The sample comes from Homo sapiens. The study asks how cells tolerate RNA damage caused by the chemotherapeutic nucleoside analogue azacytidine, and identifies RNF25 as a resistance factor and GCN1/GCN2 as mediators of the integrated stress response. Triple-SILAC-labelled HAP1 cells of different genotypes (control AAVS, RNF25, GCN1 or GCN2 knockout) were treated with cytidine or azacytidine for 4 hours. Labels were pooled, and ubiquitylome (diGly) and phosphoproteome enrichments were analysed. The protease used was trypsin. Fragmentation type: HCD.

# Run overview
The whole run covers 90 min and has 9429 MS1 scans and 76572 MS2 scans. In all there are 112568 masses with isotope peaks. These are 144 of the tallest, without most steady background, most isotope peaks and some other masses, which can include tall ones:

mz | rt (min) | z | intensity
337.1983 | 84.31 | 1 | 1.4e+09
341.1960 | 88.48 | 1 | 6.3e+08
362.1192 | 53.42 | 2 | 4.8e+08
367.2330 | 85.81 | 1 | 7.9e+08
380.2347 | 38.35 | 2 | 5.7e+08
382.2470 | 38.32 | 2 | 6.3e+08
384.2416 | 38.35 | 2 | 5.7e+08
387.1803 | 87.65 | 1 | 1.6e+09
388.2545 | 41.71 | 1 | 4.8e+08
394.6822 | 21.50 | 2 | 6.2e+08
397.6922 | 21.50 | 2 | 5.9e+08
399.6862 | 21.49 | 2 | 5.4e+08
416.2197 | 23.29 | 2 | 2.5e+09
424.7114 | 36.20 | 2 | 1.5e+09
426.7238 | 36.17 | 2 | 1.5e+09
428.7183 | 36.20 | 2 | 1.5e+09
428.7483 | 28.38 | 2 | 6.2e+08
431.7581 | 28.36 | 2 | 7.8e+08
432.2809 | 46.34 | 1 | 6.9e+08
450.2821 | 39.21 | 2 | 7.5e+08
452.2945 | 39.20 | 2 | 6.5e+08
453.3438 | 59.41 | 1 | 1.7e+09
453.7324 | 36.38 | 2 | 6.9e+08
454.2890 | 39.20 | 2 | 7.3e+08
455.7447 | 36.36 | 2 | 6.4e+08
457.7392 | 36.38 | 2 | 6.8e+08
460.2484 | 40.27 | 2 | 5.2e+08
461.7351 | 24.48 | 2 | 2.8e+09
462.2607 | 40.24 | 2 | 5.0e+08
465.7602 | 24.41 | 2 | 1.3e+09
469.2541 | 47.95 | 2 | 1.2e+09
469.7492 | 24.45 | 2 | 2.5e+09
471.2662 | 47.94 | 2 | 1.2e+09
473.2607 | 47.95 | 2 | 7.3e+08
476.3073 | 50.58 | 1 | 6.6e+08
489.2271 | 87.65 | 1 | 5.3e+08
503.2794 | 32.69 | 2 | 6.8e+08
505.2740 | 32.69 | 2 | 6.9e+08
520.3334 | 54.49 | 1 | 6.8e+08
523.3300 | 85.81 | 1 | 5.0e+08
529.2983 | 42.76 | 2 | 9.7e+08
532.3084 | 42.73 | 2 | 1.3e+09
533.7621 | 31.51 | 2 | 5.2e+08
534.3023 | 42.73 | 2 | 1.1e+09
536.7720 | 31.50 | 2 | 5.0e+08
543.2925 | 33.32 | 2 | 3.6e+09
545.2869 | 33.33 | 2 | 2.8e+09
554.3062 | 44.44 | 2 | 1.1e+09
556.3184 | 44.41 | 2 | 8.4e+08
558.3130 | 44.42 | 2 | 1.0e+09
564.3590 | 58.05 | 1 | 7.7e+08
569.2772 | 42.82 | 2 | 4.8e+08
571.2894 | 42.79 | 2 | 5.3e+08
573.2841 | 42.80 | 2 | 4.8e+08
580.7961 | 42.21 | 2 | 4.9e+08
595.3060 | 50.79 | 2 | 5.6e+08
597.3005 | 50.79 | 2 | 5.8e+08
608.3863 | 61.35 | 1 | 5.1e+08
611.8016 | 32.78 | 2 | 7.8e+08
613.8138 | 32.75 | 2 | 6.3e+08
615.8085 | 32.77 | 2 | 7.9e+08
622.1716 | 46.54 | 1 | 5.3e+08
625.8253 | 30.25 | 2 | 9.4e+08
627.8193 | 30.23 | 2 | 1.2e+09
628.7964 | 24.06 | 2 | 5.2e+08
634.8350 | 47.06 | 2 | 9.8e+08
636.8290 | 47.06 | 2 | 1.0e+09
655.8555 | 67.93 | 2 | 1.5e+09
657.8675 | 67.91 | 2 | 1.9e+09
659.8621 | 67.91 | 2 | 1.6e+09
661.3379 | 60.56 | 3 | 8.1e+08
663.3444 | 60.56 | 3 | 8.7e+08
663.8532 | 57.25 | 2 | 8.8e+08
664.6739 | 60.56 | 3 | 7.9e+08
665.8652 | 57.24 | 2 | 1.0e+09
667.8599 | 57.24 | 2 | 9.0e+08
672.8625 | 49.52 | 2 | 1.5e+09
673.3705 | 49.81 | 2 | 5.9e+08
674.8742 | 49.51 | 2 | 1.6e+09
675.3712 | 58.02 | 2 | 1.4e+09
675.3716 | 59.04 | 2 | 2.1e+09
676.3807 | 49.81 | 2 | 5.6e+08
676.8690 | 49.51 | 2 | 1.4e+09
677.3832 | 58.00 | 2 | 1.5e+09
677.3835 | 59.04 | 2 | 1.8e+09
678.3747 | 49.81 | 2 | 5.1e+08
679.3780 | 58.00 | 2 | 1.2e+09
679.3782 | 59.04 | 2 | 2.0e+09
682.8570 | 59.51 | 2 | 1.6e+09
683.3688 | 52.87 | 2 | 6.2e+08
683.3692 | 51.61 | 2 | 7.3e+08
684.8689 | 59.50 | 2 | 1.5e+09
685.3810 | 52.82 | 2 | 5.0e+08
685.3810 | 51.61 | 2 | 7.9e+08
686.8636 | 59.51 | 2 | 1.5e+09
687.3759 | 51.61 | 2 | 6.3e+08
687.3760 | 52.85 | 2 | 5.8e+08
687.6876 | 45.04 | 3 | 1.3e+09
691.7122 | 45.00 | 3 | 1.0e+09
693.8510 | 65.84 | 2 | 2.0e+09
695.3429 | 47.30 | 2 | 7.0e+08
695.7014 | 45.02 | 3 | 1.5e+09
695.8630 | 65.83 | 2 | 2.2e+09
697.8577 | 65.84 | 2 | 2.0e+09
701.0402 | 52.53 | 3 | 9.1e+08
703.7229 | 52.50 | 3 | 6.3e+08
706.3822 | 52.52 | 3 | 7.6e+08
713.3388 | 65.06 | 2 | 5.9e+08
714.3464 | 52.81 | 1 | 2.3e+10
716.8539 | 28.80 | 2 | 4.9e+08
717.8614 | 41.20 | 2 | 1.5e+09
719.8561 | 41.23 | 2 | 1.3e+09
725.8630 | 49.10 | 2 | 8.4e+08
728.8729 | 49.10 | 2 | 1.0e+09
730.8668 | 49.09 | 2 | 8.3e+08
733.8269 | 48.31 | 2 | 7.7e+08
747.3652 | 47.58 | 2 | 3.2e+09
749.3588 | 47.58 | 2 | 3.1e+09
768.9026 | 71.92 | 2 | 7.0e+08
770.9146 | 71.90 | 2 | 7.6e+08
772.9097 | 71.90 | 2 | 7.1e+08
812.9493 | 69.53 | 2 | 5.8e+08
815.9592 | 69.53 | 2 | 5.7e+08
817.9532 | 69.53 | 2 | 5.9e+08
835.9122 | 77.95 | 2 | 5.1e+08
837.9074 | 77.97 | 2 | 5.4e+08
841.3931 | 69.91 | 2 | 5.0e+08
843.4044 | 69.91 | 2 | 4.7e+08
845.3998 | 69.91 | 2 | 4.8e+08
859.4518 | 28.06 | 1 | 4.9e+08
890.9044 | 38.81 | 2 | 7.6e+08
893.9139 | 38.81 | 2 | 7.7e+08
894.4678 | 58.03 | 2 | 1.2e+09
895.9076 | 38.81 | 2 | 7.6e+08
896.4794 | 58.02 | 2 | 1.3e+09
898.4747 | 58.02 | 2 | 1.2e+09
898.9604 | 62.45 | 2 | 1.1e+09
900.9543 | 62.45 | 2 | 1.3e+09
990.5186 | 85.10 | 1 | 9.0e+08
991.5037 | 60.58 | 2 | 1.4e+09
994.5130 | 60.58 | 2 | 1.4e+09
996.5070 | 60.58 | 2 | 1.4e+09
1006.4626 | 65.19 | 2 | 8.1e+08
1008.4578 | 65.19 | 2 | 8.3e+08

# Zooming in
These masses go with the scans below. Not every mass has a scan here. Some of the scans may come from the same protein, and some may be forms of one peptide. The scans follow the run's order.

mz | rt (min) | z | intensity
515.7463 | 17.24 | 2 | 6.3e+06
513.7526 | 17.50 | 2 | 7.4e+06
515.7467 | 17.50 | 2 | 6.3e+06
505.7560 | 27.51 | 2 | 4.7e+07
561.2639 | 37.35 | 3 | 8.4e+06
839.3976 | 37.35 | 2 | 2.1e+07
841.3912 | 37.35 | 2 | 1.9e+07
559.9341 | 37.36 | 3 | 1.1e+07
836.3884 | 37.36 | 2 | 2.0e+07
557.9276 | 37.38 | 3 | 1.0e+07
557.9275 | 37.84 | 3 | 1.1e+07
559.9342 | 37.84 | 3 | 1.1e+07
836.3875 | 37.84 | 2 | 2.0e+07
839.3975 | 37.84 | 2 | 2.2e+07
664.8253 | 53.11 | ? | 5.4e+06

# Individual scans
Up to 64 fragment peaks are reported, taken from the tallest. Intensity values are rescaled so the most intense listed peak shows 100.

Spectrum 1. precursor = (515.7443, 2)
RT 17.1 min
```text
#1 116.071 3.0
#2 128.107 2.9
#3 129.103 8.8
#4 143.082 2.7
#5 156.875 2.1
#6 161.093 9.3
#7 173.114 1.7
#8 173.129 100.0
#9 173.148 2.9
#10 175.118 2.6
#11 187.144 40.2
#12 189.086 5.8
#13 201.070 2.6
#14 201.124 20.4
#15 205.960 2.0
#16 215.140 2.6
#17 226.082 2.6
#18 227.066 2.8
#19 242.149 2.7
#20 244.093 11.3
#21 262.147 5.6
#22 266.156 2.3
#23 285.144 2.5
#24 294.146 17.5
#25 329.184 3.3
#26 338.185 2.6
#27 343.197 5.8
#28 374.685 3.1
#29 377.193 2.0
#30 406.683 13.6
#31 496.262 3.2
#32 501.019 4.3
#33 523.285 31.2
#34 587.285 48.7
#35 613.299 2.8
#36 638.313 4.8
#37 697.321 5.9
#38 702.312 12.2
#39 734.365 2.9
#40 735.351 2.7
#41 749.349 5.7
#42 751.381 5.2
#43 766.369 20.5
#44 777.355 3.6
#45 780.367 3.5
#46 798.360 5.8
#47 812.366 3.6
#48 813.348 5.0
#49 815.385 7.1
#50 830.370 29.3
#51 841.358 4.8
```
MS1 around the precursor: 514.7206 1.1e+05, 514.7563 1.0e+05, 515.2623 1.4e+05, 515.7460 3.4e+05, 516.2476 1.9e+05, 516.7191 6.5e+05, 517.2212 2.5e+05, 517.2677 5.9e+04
First choice: TVQDPM[Oxidation]TGR[Label:13C(6)15N(4)] (almost certain)
Peak assignments:
mz,ion
173.129,a2
587.285,y5
523.285,y5-64
830.370,y7
766.369,y7-64
201.124,b2
294.146,y5^2
406.683,y7-18^2
702.312,y6
244.093,QD internal
343.197,y3
262.147,y5-64^2
813.348,y7-17
638.313,y6-64
812.366,y7-18
329.184,b3
242.149,y2
285.144,y5-18^2

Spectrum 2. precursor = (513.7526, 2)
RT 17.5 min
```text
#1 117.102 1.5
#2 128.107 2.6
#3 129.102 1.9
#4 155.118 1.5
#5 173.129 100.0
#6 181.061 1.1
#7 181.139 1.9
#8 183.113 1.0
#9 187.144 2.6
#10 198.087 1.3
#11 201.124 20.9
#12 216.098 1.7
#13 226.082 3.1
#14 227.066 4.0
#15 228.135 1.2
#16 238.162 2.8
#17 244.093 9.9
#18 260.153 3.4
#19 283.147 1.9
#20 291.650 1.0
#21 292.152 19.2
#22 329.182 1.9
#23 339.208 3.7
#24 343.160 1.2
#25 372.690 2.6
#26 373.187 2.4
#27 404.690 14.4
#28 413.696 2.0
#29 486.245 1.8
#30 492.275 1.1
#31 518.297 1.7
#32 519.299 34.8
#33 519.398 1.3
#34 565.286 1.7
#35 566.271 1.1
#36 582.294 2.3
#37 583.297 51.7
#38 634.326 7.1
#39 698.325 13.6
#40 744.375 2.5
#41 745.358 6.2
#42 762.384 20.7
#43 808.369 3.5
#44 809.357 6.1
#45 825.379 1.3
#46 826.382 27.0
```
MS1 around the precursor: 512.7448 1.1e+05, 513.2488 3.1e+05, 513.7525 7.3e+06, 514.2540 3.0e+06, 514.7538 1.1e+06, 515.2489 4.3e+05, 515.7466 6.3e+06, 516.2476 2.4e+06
Against scan 1, this peptide measures about 3.98 Da lighter. Recurring here: scan 1's b2 and b3. Moved by the same mass, divided by the ion's charge: scan 1's y2 to 238.162, y3 to 339.208, y5 to 583.297, y5^2 to 292.152, y6 to 698.325.
First choice: TVQDPM[Oxidation]TGR[Label:13C(6)] (almost certain)
Peak assignments:
mz,ion
173.129,a2
583.297,y5
519.299,y5-64
826.382,y7
201.124,b2
762.384,y7-64
292.152,y5^2
404.690,y7-18^2
698.325,y6
244.093,QD internal
634.326,y6-64
809.357,y7-17
339.208,y3
808.369,y7-18
260.153,y5-64^2
238.162,y2
413.696,y7^2
181.139,y1
283.147,y5-18^2
329.182,b3
486.245,y4
565.286,y5-18
216.098,QD-28 internal
228.135,VQ internal
343.160,VQD internal
566.271,y5-17
183.113,b2-18

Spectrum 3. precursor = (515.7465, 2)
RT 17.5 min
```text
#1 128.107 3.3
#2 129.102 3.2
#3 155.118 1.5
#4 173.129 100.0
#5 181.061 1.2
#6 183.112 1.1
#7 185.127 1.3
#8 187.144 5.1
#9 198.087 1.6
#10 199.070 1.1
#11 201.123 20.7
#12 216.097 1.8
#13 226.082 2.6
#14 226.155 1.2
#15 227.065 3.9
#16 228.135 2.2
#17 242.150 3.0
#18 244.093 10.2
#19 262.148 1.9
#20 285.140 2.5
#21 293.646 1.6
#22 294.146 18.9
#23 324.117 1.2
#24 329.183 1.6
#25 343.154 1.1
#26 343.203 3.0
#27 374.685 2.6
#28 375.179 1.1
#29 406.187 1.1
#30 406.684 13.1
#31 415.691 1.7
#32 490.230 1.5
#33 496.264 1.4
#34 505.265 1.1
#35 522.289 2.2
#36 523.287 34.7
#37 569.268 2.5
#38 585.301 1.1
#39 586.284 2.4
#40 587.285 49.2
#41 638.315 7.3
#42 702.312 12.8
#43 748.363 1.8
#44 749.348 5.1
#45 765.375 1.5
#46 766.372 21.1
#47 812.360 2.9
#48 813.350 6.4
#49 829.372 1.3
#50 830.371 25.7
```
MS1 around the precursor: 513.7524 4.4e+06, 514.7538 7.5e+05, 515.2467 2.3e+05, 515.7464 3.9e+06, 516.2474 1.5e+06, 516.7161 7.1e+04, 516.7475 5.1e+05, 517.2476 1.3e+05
Same precursor as scan 1 and at about the same time. Recurring here: that scan's b2, b3, y2, y5, y5^2, y6 and y7.
First choice: TVQDPM[Oxidation]TGR[Label:13C(6)15N(4)] (almost certain)
Peak assignments:
mz,ion
173.129,a2
587.285,y5
523.287,y5-64
830.371,y7
766.372,y7-64
201.123,b2
294.146,y5^2
406.684,y7-18^2
702.312,y6
244.093,QD internal
638.315,y6-64
813.350,y7-17
242.150,y2
812.360,y7-18
285.140,y5-18^2
228.135,VQ internal
262.148,y5-64^2
216.097,QD-28 internal
415.691,y7^2
329.183,b3
490.230,y4
185.127,y1
183.112,b2-18

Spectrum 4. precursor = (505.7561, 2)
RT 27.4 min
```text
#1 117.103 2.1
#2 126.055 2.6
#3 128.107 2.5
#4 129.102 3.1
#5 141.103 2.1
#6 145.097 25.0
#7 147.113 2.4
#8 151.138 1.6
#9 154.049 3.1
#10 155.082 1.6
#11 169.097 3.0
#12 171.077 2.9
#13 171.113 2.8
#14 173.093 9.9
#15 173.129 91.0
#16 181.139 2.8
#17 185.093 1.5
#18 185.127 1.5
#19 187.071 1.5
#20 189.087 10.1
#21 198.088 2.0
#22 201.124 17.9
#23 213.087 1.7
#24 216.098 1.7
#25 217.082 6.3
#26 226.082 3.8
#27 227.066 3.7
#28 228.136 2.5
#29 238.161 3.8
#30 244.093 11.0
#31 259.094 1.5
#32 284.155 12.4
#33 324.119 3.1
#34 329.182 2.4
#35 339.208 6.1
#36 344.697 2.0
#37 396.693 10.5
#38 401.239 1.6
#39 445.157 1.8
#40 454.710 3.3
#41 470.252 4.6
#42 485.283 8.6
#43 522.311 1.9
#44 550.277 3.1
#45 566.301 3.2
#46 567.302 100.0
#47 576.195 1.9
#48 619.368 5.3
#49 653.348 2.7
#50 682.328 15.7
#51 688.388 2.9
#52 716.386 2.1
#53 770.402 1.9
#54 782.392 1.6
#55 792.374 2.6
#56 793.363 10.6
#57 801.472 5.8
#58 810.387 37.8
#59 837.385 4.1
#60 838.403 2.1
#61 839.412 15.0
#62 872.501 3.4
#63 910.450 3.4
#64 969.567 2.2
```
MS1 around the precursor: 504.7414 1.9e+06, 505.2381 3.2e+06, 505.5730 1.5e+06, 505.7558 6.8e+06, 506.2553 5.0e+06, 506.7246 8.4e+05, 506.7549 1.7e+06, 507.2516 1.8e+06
Relative to scan 2, the neutral mass is about 15.99 Da lighter. The peaks in common include scan 2's b2, b3, y1, y2 and y3. Shifted by that mass, divided by the ion's charge: that scan's y4 to 470.252, y5 to 567.302, y5^2 to 284.155, y6 to 682.328, y7 to 810.387.
First choice: TVQDPMTGR[Label:13C(6)] (almost certain)
Peak assignments:
mz,ion
567.302,y5
173.129,a2
810.387,y7
201.124,b2
682.328,y6
284.155,y5^2
244.093,QD internal
793.363,y7-17
396.693,y7-18^2
339.208,y3
470.252,y4
238.161,y2
550.277,y5-17
181.139,y1
792.374,y7-18
228.136,VQ internal
329.182,b3
216.098,QD-28 internal
213.087,DP internal
185.093,DP-28 internal

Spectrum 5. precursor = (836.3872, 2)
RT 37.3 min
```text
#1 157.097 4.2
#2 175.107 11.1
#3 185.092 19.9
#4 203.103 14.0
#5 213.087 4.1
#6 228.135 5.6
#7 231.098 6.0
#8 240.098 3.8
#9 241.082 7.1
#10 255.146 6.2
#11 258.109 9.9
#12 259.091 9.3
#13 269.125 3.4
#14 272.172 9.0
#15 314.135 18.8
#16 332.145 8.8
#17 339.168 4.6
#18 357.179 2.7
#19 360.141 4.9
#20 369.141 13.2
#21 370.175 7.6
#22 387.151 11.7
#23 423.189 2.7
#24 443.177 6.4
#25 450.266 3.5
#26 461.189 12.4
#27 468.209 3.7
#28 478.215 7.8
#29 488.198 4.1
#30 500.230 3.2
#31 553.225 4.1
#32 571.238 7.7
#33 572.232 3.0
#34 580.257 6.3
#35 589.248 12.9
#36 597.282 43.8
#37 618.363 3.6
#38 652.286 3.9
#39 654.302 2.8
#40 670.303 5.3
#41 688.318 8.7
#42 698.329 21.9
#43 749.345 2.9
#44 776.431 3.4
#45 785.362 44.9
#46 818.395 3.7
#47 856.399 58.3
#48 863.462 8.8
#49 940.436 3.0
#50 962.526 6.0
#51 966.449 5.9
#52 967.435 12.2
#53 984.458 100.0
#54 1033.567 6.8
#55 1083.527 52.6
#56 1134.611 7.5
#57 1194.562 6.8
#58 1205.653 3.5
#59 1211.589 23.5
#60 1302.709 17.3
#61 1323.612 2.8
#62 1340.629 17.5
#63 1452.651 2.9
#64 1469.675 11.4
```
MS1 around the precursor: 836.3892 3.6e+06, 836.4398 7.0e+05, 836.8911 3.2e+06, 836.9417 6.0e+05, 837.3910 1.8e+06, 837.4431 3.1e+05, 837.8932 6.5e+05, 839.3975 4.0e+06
First choice: TTEEQVQASTPC[+125.0477]PR (highly likely)
Peak assignments:
mz,ion
984.458,y8
856.399,y7
1083.527,y9
785.362,y6
597.282,y4
1211.589,y10
698.329,y5
185.092,b2-18
314.135,b3-18
1340.629,y11
203.103,b2
369.141,EEQ-18 internal
589.248,b5
461.189,b4
967.435,y8-17
387.151,EEQ internal
1469.675,y12
175.107,a2
258.109,EQ internal
259.091,EE internal
272.172,y2
332.145,b3
688.318,b6
571.238,b5-18
241.082,EE-18 internal
1194.562,y10-17
443.177,b4-18
580.257,y4-17
255.146,y2-17
231.098,TE internal
966.449,y8-18
228.135,QV internal
670.303,b6-18
360.141,TEE internal
339.168,EQV-18 internal
213.087,TE-18 internal
488.198,TEEQ internal
240.098,EQ-18 internal
500.230,y3
1452.651,y12-17
1323.612,y11-17
357.179,EQV internal

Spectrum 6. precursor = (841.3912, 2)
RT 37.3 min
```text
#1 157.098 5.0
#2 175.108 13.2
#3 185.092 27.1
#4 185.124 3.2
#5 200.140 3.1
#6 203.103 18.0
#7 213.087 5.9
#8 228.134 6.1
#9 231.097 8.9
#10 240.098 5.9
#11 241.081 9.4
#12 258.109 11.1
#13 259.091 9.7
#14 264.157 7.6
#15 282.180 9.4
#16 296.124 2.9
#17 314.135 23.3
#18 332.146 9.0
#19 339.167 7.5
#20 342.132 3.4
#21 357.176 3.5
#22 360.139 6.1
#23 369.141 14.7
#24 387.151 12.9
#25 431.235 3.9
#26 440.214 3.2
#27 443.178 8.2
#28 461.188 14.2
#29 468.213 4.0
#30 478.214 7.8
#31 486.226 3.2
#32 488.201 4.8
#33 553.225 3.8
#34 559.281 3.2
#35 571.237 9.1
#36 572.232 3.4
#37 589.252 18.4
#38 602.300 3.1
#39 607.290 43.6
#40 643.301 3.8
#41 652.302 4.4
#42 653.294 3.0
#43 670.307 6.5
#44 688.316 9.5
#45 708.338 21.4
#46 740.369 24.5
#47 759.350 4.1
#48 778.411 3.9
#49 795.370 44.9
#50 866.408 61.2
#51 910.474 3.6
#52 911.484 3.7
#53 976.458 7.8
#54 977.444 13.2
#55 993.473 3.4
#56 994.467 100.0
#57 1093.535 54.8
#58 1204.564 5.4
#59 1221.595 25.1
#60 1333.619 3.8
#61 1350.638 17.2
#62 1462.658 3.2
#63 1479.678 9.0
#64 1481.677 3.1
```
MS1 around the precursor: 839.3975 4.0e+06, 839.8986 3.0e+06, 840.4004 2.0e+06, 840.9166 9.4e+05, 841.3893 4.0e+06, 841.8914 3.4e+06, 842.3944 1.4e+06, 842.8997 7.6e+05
Relative to scan 5, this peptide measures about 10.01 Da heavier. The peaks in common include that scan's b2, b3, b4, b5 and b6. Moved by the same mass: that scan's y2 to 282.180, y4 to 607.290, y5 to 708.338, y6 to 795.370, y7 to 866.408.
First choice: TTEEQVQASTPC[+125.0477]PR[+10.0083] (highly likely)
Peak assignments:
mz,ion
994.467,y8
866.408,y7
1093.535,y9
795.370,y6
607.290,y4
185.092,b2-18
1221.595,y10
314.135,b3-18
708.338,y5
589.252,b5
203.103,b2
1350.638,y11
369.141,EEQ-18 internal
461.188,b4
977.444,y8-17
175.108,a2
387.151,EEQ internal
258.109,EQ internal
259.091,EE internal
688.316,b6
241.081,EE-18 internal
282.180,y2
571.237,b5-18
1479.678,y12
332.146,b3
231.097,TE internal
443.178,b4-18
976.458,y8-18
339.167,EQV-18 internal
670.307,b6-18
228.134,QV internal
360.139,TEE internal
240.098,EQ-18 internal
213.087,TE-18 internal
1204.564,y10-17
488.201,TEEQ internal
1333.619,y11-17
357.176,EQV internal
342.132,TEE-18 internal
1462.658,y12-17
200.140,QV-28 internal
602.300,y10-18^2

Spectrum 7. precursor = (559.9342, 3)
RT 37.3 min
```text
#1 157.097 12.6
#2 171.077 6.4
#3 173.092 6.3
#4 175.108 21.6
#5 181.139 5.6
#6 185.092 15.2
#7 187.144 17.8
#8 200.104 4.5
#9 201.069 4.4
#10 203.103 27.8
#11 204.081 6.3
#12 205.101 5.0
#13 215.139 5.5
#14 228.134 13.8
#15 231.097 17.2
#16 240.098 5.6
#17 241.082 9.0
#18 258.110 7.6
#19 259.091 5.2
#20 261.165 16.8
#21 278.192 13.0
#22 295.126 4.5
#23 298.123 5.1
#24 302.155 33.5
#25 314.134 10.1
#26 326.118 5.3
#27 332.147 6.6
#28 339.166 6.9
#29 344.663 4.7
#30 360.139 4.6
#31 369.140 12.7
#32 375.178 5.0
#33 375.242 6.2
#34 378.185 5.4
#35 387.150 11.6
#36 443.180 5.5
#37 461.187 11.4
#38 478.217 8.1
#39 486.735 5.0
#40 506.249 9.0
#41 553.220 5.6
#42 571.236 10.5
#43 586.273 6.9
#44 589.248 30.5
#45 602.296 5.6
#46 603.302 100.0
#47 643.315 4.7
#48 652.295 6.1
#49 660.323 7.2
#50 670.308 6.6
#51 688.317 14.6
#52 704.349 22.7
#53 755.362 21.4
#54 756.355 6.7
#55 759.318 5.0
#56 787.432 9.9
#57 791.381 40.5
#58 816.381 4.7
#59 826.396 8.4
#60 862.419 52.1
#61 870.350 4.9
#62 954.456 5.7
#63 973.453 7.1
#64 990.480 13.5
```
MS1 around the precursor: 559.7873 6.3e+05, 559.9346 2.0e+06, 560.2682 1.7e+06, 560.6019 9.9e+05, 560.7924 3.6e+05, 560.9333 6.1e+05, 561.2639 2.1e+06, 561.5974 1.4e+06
Against scan 5, this peptide measures about 6.02 Da heavier. Recurring here: that scan's b2, b3, b4, b5 and b6. Shifted by that mass: scan 5's y2 to 278.192, y3 to 506.249, y4 to 603.302, y5 to 704.349, y6 to 791.381.
First choice: TTEEQVQASTPC[+125.0477]PR[+6.0201] (highly likely)
Peak assignments:
mz,ion
603.302,y4
862.419,y7
791.381,y6
302.155,y4^2
589.248,b5
203.103,b2
704.349,y5
175.108,a2
231.097,TE internal
261.165,y2-17
185.092,b2-18
688.317,b6
228.134,QV internal
990.480,y8
278.192,y2
369.140,EEQ-18 internal
387.150,EEQ internal
461.187,b4
571.236,b5-18
314.134,b3-18
241.082,EE-18 internal
506.249,y3
258.110,EQ internal
660.323,a6
973.453,y8-17
586.273,y4-17
332.147,b3
670.308,b6-18
181.139,y1
240.098,EQ-18 internal
443.180,b4-18
326.118,PC[+125.0477] internal
259.091,EE internal
298.123,PC[+125.0477]-28 internal
486.735,y8-18^2
816.381,b7
360.139,TEE internal
200.104,QA internal

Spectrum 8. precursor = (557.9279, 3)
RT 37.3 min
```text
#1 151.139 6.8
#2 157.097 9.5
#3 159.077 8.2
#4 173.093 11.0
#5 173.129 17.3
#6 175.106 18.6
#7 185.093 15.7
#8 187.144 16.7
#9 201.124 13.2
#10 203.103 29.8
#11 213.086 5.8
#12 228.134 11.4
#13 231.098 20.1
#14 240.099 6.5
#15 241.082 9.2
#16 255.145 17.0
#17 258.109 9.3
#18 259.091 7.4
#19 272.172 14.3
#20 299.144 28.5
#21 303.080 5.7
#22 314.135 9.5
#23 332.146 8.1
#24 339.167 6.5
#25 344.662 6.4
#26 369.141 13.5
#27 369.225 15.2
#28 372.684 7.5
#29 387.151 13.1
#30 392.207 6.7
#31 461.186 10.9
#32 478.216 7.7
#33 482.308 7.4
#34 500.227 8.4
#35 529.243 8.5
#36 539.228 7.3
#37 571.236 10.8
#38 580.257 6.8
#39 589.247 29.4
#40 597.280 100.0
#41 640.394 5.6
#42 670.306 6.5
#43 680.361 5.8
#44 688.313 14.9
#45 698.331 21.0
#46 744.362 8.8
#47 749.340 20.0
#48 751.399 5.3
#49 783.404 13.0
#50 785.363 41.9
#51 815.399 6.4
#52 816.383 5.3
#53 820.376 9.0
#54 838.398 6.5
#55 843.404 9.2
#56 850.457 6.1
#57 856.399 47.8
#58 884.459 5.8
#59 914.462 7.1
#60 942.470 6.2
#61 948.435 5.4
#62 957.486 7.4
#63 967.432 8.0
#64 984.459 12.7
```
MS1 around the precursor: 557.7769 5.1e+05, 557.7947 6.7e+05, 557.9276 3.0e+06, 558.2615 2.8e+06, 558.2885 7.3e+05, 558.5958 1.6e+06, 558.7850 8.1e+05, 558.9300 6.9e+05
The same neutral mass as scan 5, in a different charge state and at about the same time. The peaks in common include that scan's b6, y2, y3, y4, y5, y6, y7 and y8.
First choice: TTEEQVQASTPC[+125.0477]PR (highly likely)
Peak assignments:
mz,ion
597.280,y4
856.399,y7
785.363,y6
203.103,b2
589.247,b5
299.144,y4^2
698.331,y5
231.098,TE internal
175.106,a2
255.145,y2-17
185.093,b2-18
688.313,b6
272.172,y2
369.141,EEQ-18 internal
387.151,EEQ internal
984.459,y8
228.134,QV internal
461.186,b4
571.236,b5-18
314.135,b3-18
258.109,EQ internal
241.082,EE-18 internal
500.227,y3
159.077,AS internal
332.146,b3
967.432,y8-17
259.091,EE internal
580.257,y4-17
240.099,EQ-18 internal
670.306,b6-18
213.086,TE-18 internal

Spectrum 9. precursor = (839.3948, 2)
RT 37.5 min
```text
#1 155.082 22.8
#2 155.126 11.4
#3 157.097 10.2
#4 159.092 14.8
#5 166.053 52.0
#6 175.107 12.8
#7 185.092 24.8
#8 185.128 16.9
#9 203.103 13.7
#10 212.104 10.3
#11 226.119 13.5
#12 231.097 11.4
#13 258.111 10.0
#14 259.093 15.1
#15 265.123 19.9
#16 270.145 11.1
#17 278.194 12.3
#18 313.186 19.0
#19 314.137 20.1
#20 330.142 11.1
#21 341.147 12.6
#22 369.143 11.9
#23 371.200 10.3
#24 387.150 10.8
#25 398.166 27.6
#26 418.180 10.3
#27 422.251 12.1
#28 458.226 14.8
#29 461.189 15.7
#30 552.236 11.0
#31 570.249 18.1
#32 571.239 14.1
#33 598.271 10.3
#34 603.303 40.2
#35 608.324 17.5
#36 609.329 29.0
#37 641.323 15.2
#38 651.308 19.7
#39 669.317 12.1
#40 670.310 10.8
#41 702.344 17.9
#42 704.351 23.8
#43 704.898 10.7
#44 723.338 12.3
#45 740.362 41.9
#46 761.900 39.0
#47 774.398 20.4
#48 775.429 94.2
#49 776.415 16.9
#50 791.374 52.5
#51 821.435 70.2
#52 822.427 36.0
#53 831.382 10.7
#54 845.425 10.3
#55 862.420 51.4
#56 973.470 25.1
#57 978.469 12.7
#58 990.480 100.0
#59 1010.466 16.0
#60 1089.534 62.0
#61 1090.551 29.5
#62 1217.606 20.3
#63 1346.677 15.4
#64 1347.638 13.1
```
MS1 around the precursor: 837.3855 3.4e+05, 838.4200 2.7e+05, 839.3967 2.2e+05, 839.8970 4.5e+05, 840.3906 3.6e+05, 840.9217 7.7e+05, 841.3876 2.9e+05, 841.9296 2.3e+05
The same neutral mass as scan 7, at another charge and at about the same time. The peaks in common include scan 7's b2, b4, y2, y4, y5, y7 and y8.
First choice: TTEEQVQASTPC[+125.0477]PR[+6.0201] (highly likely)
Peak assignments:
mz,ion
990.480,y8
862.420,y7
603.303,y4
185.092,b2-18
704.351,y5
1217.606,y10
314.137,b3-18
461.189,b4
571.239,b5-18
203.103,b2
175.107,a2
278.194,y2
369.143,EEQ-18 internal
387.150,EEQ internal
670.310,b6-18

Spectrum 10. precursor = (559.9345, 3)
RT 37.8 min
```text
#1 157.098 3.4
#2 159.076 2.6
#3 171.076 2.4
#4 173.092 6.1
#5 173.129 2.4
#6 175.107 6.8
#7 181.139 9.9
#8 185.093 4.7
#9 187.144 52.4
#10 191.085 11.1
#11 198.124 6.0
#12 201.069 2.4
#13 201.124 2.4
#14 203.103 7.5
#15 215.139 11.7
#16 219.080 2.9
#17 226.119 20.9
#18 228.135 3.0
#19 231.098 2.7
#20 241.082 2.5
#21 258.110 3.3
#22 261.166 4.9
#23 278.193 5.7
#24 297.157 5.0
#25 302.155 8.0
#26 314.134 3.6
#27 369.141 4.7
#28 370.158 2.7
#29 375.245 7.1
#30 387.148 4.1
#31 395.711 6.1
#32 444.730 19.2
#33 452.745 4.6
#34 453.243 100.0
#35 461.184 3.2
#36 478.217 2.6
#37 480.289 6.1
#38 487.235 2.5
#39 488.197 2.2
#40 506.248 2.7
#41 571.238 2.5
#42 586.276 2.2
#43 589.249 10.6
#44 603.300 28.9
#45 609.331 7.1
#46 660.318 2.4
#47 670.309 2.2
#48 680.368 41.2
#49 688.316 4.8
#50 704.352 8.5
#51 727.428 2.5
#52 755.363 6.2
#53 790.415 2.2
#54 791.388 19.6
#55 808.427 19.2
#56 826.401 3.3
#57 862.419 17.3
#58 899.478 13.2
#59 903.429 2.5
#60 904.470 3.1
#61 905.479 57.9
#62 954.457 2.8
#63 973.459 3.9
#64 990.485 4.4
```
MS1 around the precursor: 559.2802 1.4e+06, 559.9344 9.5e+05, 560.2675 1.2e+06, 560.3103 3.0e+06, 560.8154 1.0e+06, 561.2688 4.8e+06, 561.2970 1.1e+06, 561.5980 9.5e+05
The same precursor as scan 7 and at about the same time. Recurring here: scan 7's y2, y3, y4, y4^2, y5, y6, y7 and y8.
First choice: TTEEQVQASTPC[+125.0477]PR[+6.0201] (highly likely)
Peak assignments:
mz,ion
603.300,y4
791.388,y6
862.419,y7
589.249,b5
181.139,y1
704.352,y5
302.155,y4^2
203.103,b2
175.107,a2
278.193,y2
261.166,y2-17
688.316,b6
185.093,b2-18
990.485,y8
973.459,y8-17
314.134,b3-18
461.184,b4
506.248,y3
571.238,b5-18
487.235,y8-17^2
660.318,a6
586.276,y4-17
488.197,TEEQ internal
670.309,b6-18

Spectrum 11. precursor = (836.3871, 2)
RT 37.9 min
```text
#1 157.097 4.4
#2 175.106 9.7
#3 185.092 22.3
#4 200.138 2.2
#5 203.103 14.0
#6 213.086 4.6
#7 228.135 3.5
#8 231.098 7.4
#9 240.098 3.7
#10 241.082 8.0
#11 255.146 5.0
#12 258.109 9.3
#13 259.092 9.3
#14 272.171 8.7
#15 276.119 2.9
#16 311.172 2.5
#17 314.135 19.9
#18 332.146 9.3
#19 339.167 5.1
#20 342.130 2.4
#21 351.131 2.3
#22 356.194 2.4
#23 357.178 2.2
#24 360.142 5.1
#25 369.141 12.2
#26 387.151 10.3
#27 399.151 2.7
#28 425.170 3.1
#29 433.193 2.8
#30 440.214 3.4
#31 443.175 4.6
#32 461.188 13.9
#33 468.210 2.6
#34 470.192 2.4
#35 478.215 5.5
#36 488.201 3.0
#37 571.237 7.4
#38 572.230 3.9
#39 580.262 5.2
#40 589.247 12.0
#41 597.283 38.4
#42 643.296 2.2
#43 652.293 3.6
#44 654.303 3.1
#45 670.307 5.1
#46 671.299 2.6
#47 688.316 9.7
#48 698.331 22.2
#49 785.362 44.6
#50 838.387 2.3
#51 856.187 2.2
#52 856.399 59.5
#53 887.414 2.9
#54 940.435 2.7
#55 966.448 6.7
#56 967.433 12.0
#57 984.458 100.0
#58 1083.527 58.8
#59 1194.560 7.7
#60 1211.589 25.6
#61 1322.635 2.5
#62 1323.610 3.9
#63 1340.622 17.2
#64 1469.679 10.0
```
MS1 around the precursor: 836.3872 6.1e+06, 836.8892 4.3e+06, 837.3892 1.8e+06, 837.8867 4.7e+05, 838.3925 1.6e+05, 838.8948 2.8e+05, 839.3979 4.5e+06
Same precursor as scan 5. Recurring here: scan 5's y5, y6, y7, y8, y9, y10, y11 and y12.
First choice: TTEEQVQASTPC[+125.0477]PR (highly likely)
Peak assignments:
mz,ion
984.458,y8
856.399,y7
1083.527,y9
785.362,y6
597.283,y4
1211.589,y10
185.092,b2-18
698.331,y5
314.135,b3-18
1340.622,y11
203.103,b2
461.188,b4
369.141,EEQ-18 internal
589.247,b5
967.433,y8-17
387.151,EEQ internal
1469.679,y12
688.316,b6
175.106,a2
258.109,EQ internal
259.092,EE internal
332.146,b3
272.171,y2
241.082,EE-18 internal
1194.560,y10-17
571.237,b5-18
231.098,TE internal
966.448,y8-18
580.262,y4-17
670.307,b6-18
360.142,TEE internal
339.167,EQV-18 internal
255.146,y2-17
213.086,TE-18 internal
443.175,b4-18
1323.610,y11-17
240.098,EQ-18 internal
228.135,QV internal
488.201,TEEQ internal
887.414,b8
433.193,a4
356.194,QVQ internal
342.130,TEE-18 internal
838.387,y7-18
357.178,EQV internal
200.138,QV-28 internal

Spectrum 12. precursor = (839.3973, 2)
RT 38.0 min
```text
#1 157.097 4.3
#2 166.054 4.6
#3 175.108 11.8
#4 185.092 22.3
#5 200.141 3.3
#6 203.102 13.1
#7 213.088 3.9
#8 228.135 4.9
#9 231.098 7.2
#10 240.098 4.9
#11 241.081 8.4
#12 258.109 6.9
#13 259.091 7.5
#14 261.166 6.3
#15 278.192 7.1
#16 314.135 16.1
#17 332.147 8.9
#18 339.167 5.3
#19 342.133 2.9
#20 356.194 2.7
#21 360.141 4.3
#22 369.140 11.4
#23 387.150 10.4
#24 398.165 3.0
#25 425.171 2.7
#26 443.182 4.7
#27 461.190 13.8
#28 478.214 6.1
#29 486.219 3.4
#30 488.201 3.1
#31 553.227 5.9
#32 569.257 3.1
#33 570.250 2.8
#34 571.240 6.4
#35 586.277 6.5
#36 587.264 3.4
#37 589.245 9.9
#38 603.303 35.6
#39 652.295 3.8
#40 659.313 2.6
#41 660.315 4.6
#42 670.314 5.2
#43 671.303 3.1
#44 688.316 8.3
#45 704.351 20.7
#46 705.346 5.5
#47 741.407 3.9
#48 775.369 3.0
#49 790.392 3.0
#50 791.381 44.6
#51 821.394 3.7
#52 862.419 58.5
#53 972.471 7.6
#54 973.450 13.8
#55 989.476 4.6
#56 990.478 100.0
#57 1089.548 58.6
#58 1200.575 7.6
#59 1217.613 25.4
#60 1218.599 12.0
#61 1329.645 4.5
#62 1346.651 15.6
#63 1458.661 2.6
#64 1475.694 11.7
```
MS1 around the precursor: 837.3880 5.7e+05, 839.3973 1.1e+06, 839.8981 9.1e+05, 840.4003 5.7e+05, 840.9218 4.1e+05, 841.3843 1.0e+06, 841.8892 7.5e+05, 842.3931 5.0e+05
Same neutral mass as scan 7, at another charge. The peaks in common include scan 7's b5, b6, y2, y4, y5, y6, y7 and y8.
First choice: TTEEQVQASTPC[+125.0477]PR[+6.0201] (highly likely)
Peak assignments:
mz,ion
990.478,y8
1089.548,y9
862.419,y7
791.381,y6
603.303,y4
1217.613,y10
185.092,b2-18
704.351,y5
314.135,b3-18
1346.651,y11
973.450,y8-17
461.190,b4
203.102,b2
175.108,a2
1475.694,y12
369.140,EEQ-18 internal
387.150,EEQ internal
589.245,b5
332.147,b3
241.081,EE-18 internal
688.316,b6
972.471,y8-18
1200.575,y10-17
259.091,EE internal
231.098,TE internal
278.192,y2
258.109,EQ internal
586.277,y4-17
571.240,b5-18
261.166,y2-17
240.098,EQ-18 internal
228.135,QV internal
443.182,b4-18
360.141,TEE internal
213.088,TE-18 internal
486.219,EEQV internal
200.141,QV-28 internal
488.201,TEEQ internal
342.133,TEE-18 internal
356.194,QVQ internal
1458.661,y12-17

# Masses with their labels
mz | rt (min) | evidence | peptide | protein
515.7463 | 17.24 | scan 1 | TVQDPM[Oxidation]TGR[Label:13C(6)15N(4)] | BOP1
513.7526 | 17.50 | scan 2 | TVQDPM[Oxidation]TGR[Label:13C(6)] | BOP1
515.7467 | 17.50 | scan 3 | TVQDPM[Oxidation]TGR[Label:13C(6)15N(4)] | BOP1
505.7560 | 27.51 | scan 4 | TVQDPMTGR[Label:13C(6)] | BOP1
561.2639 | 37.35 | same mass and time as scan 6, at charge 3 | TTEEQVQASTPC[+125.0477]PR[+10.0083] | BOP1
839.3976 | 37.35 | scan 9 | TTEEQVQASTPC[+125.0477]PR[+6.0201] | BOP1
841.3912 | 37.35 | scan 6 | TTEEQVQASTPC[+125.0477]PR[+10.0083] | BOP1
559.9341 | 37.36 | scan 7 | TTEEQVQASTPC[+125.0477]PR[+6.0201] | BOP1
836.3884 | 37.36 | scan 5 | TTEEQVQASTPC[+125.0477]PR | BOP1
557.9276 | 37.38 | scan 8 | TTEEQVQASTPC[+125.0477]PR | BOP1
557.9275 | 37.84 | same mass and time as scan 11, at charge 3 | TTEEQVQASTPC[+125.0477]PR | BOP1
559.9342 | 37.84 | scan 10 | TTEEQVQASTPC[+125.0477]PR[+6.0201] | BOP1
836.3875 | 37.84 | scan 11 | TTEEQVQASTPC[+125.0477]PR | BOP1
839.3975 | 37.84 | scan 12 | TTEEQVQASTPC[+125.0477]PR[+6.0201] | BOP1
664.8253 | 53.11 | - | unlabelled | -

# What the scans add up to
- Scans 1, 2, 3, 4, 5, 6, 7, 8, 9, 10, 11 and 12: 2 peptides of Ribosome biogenesis protein BOP1 (BOP1, Q14137). These scans cover residues 97-110 and 184-192 of its 746 residues.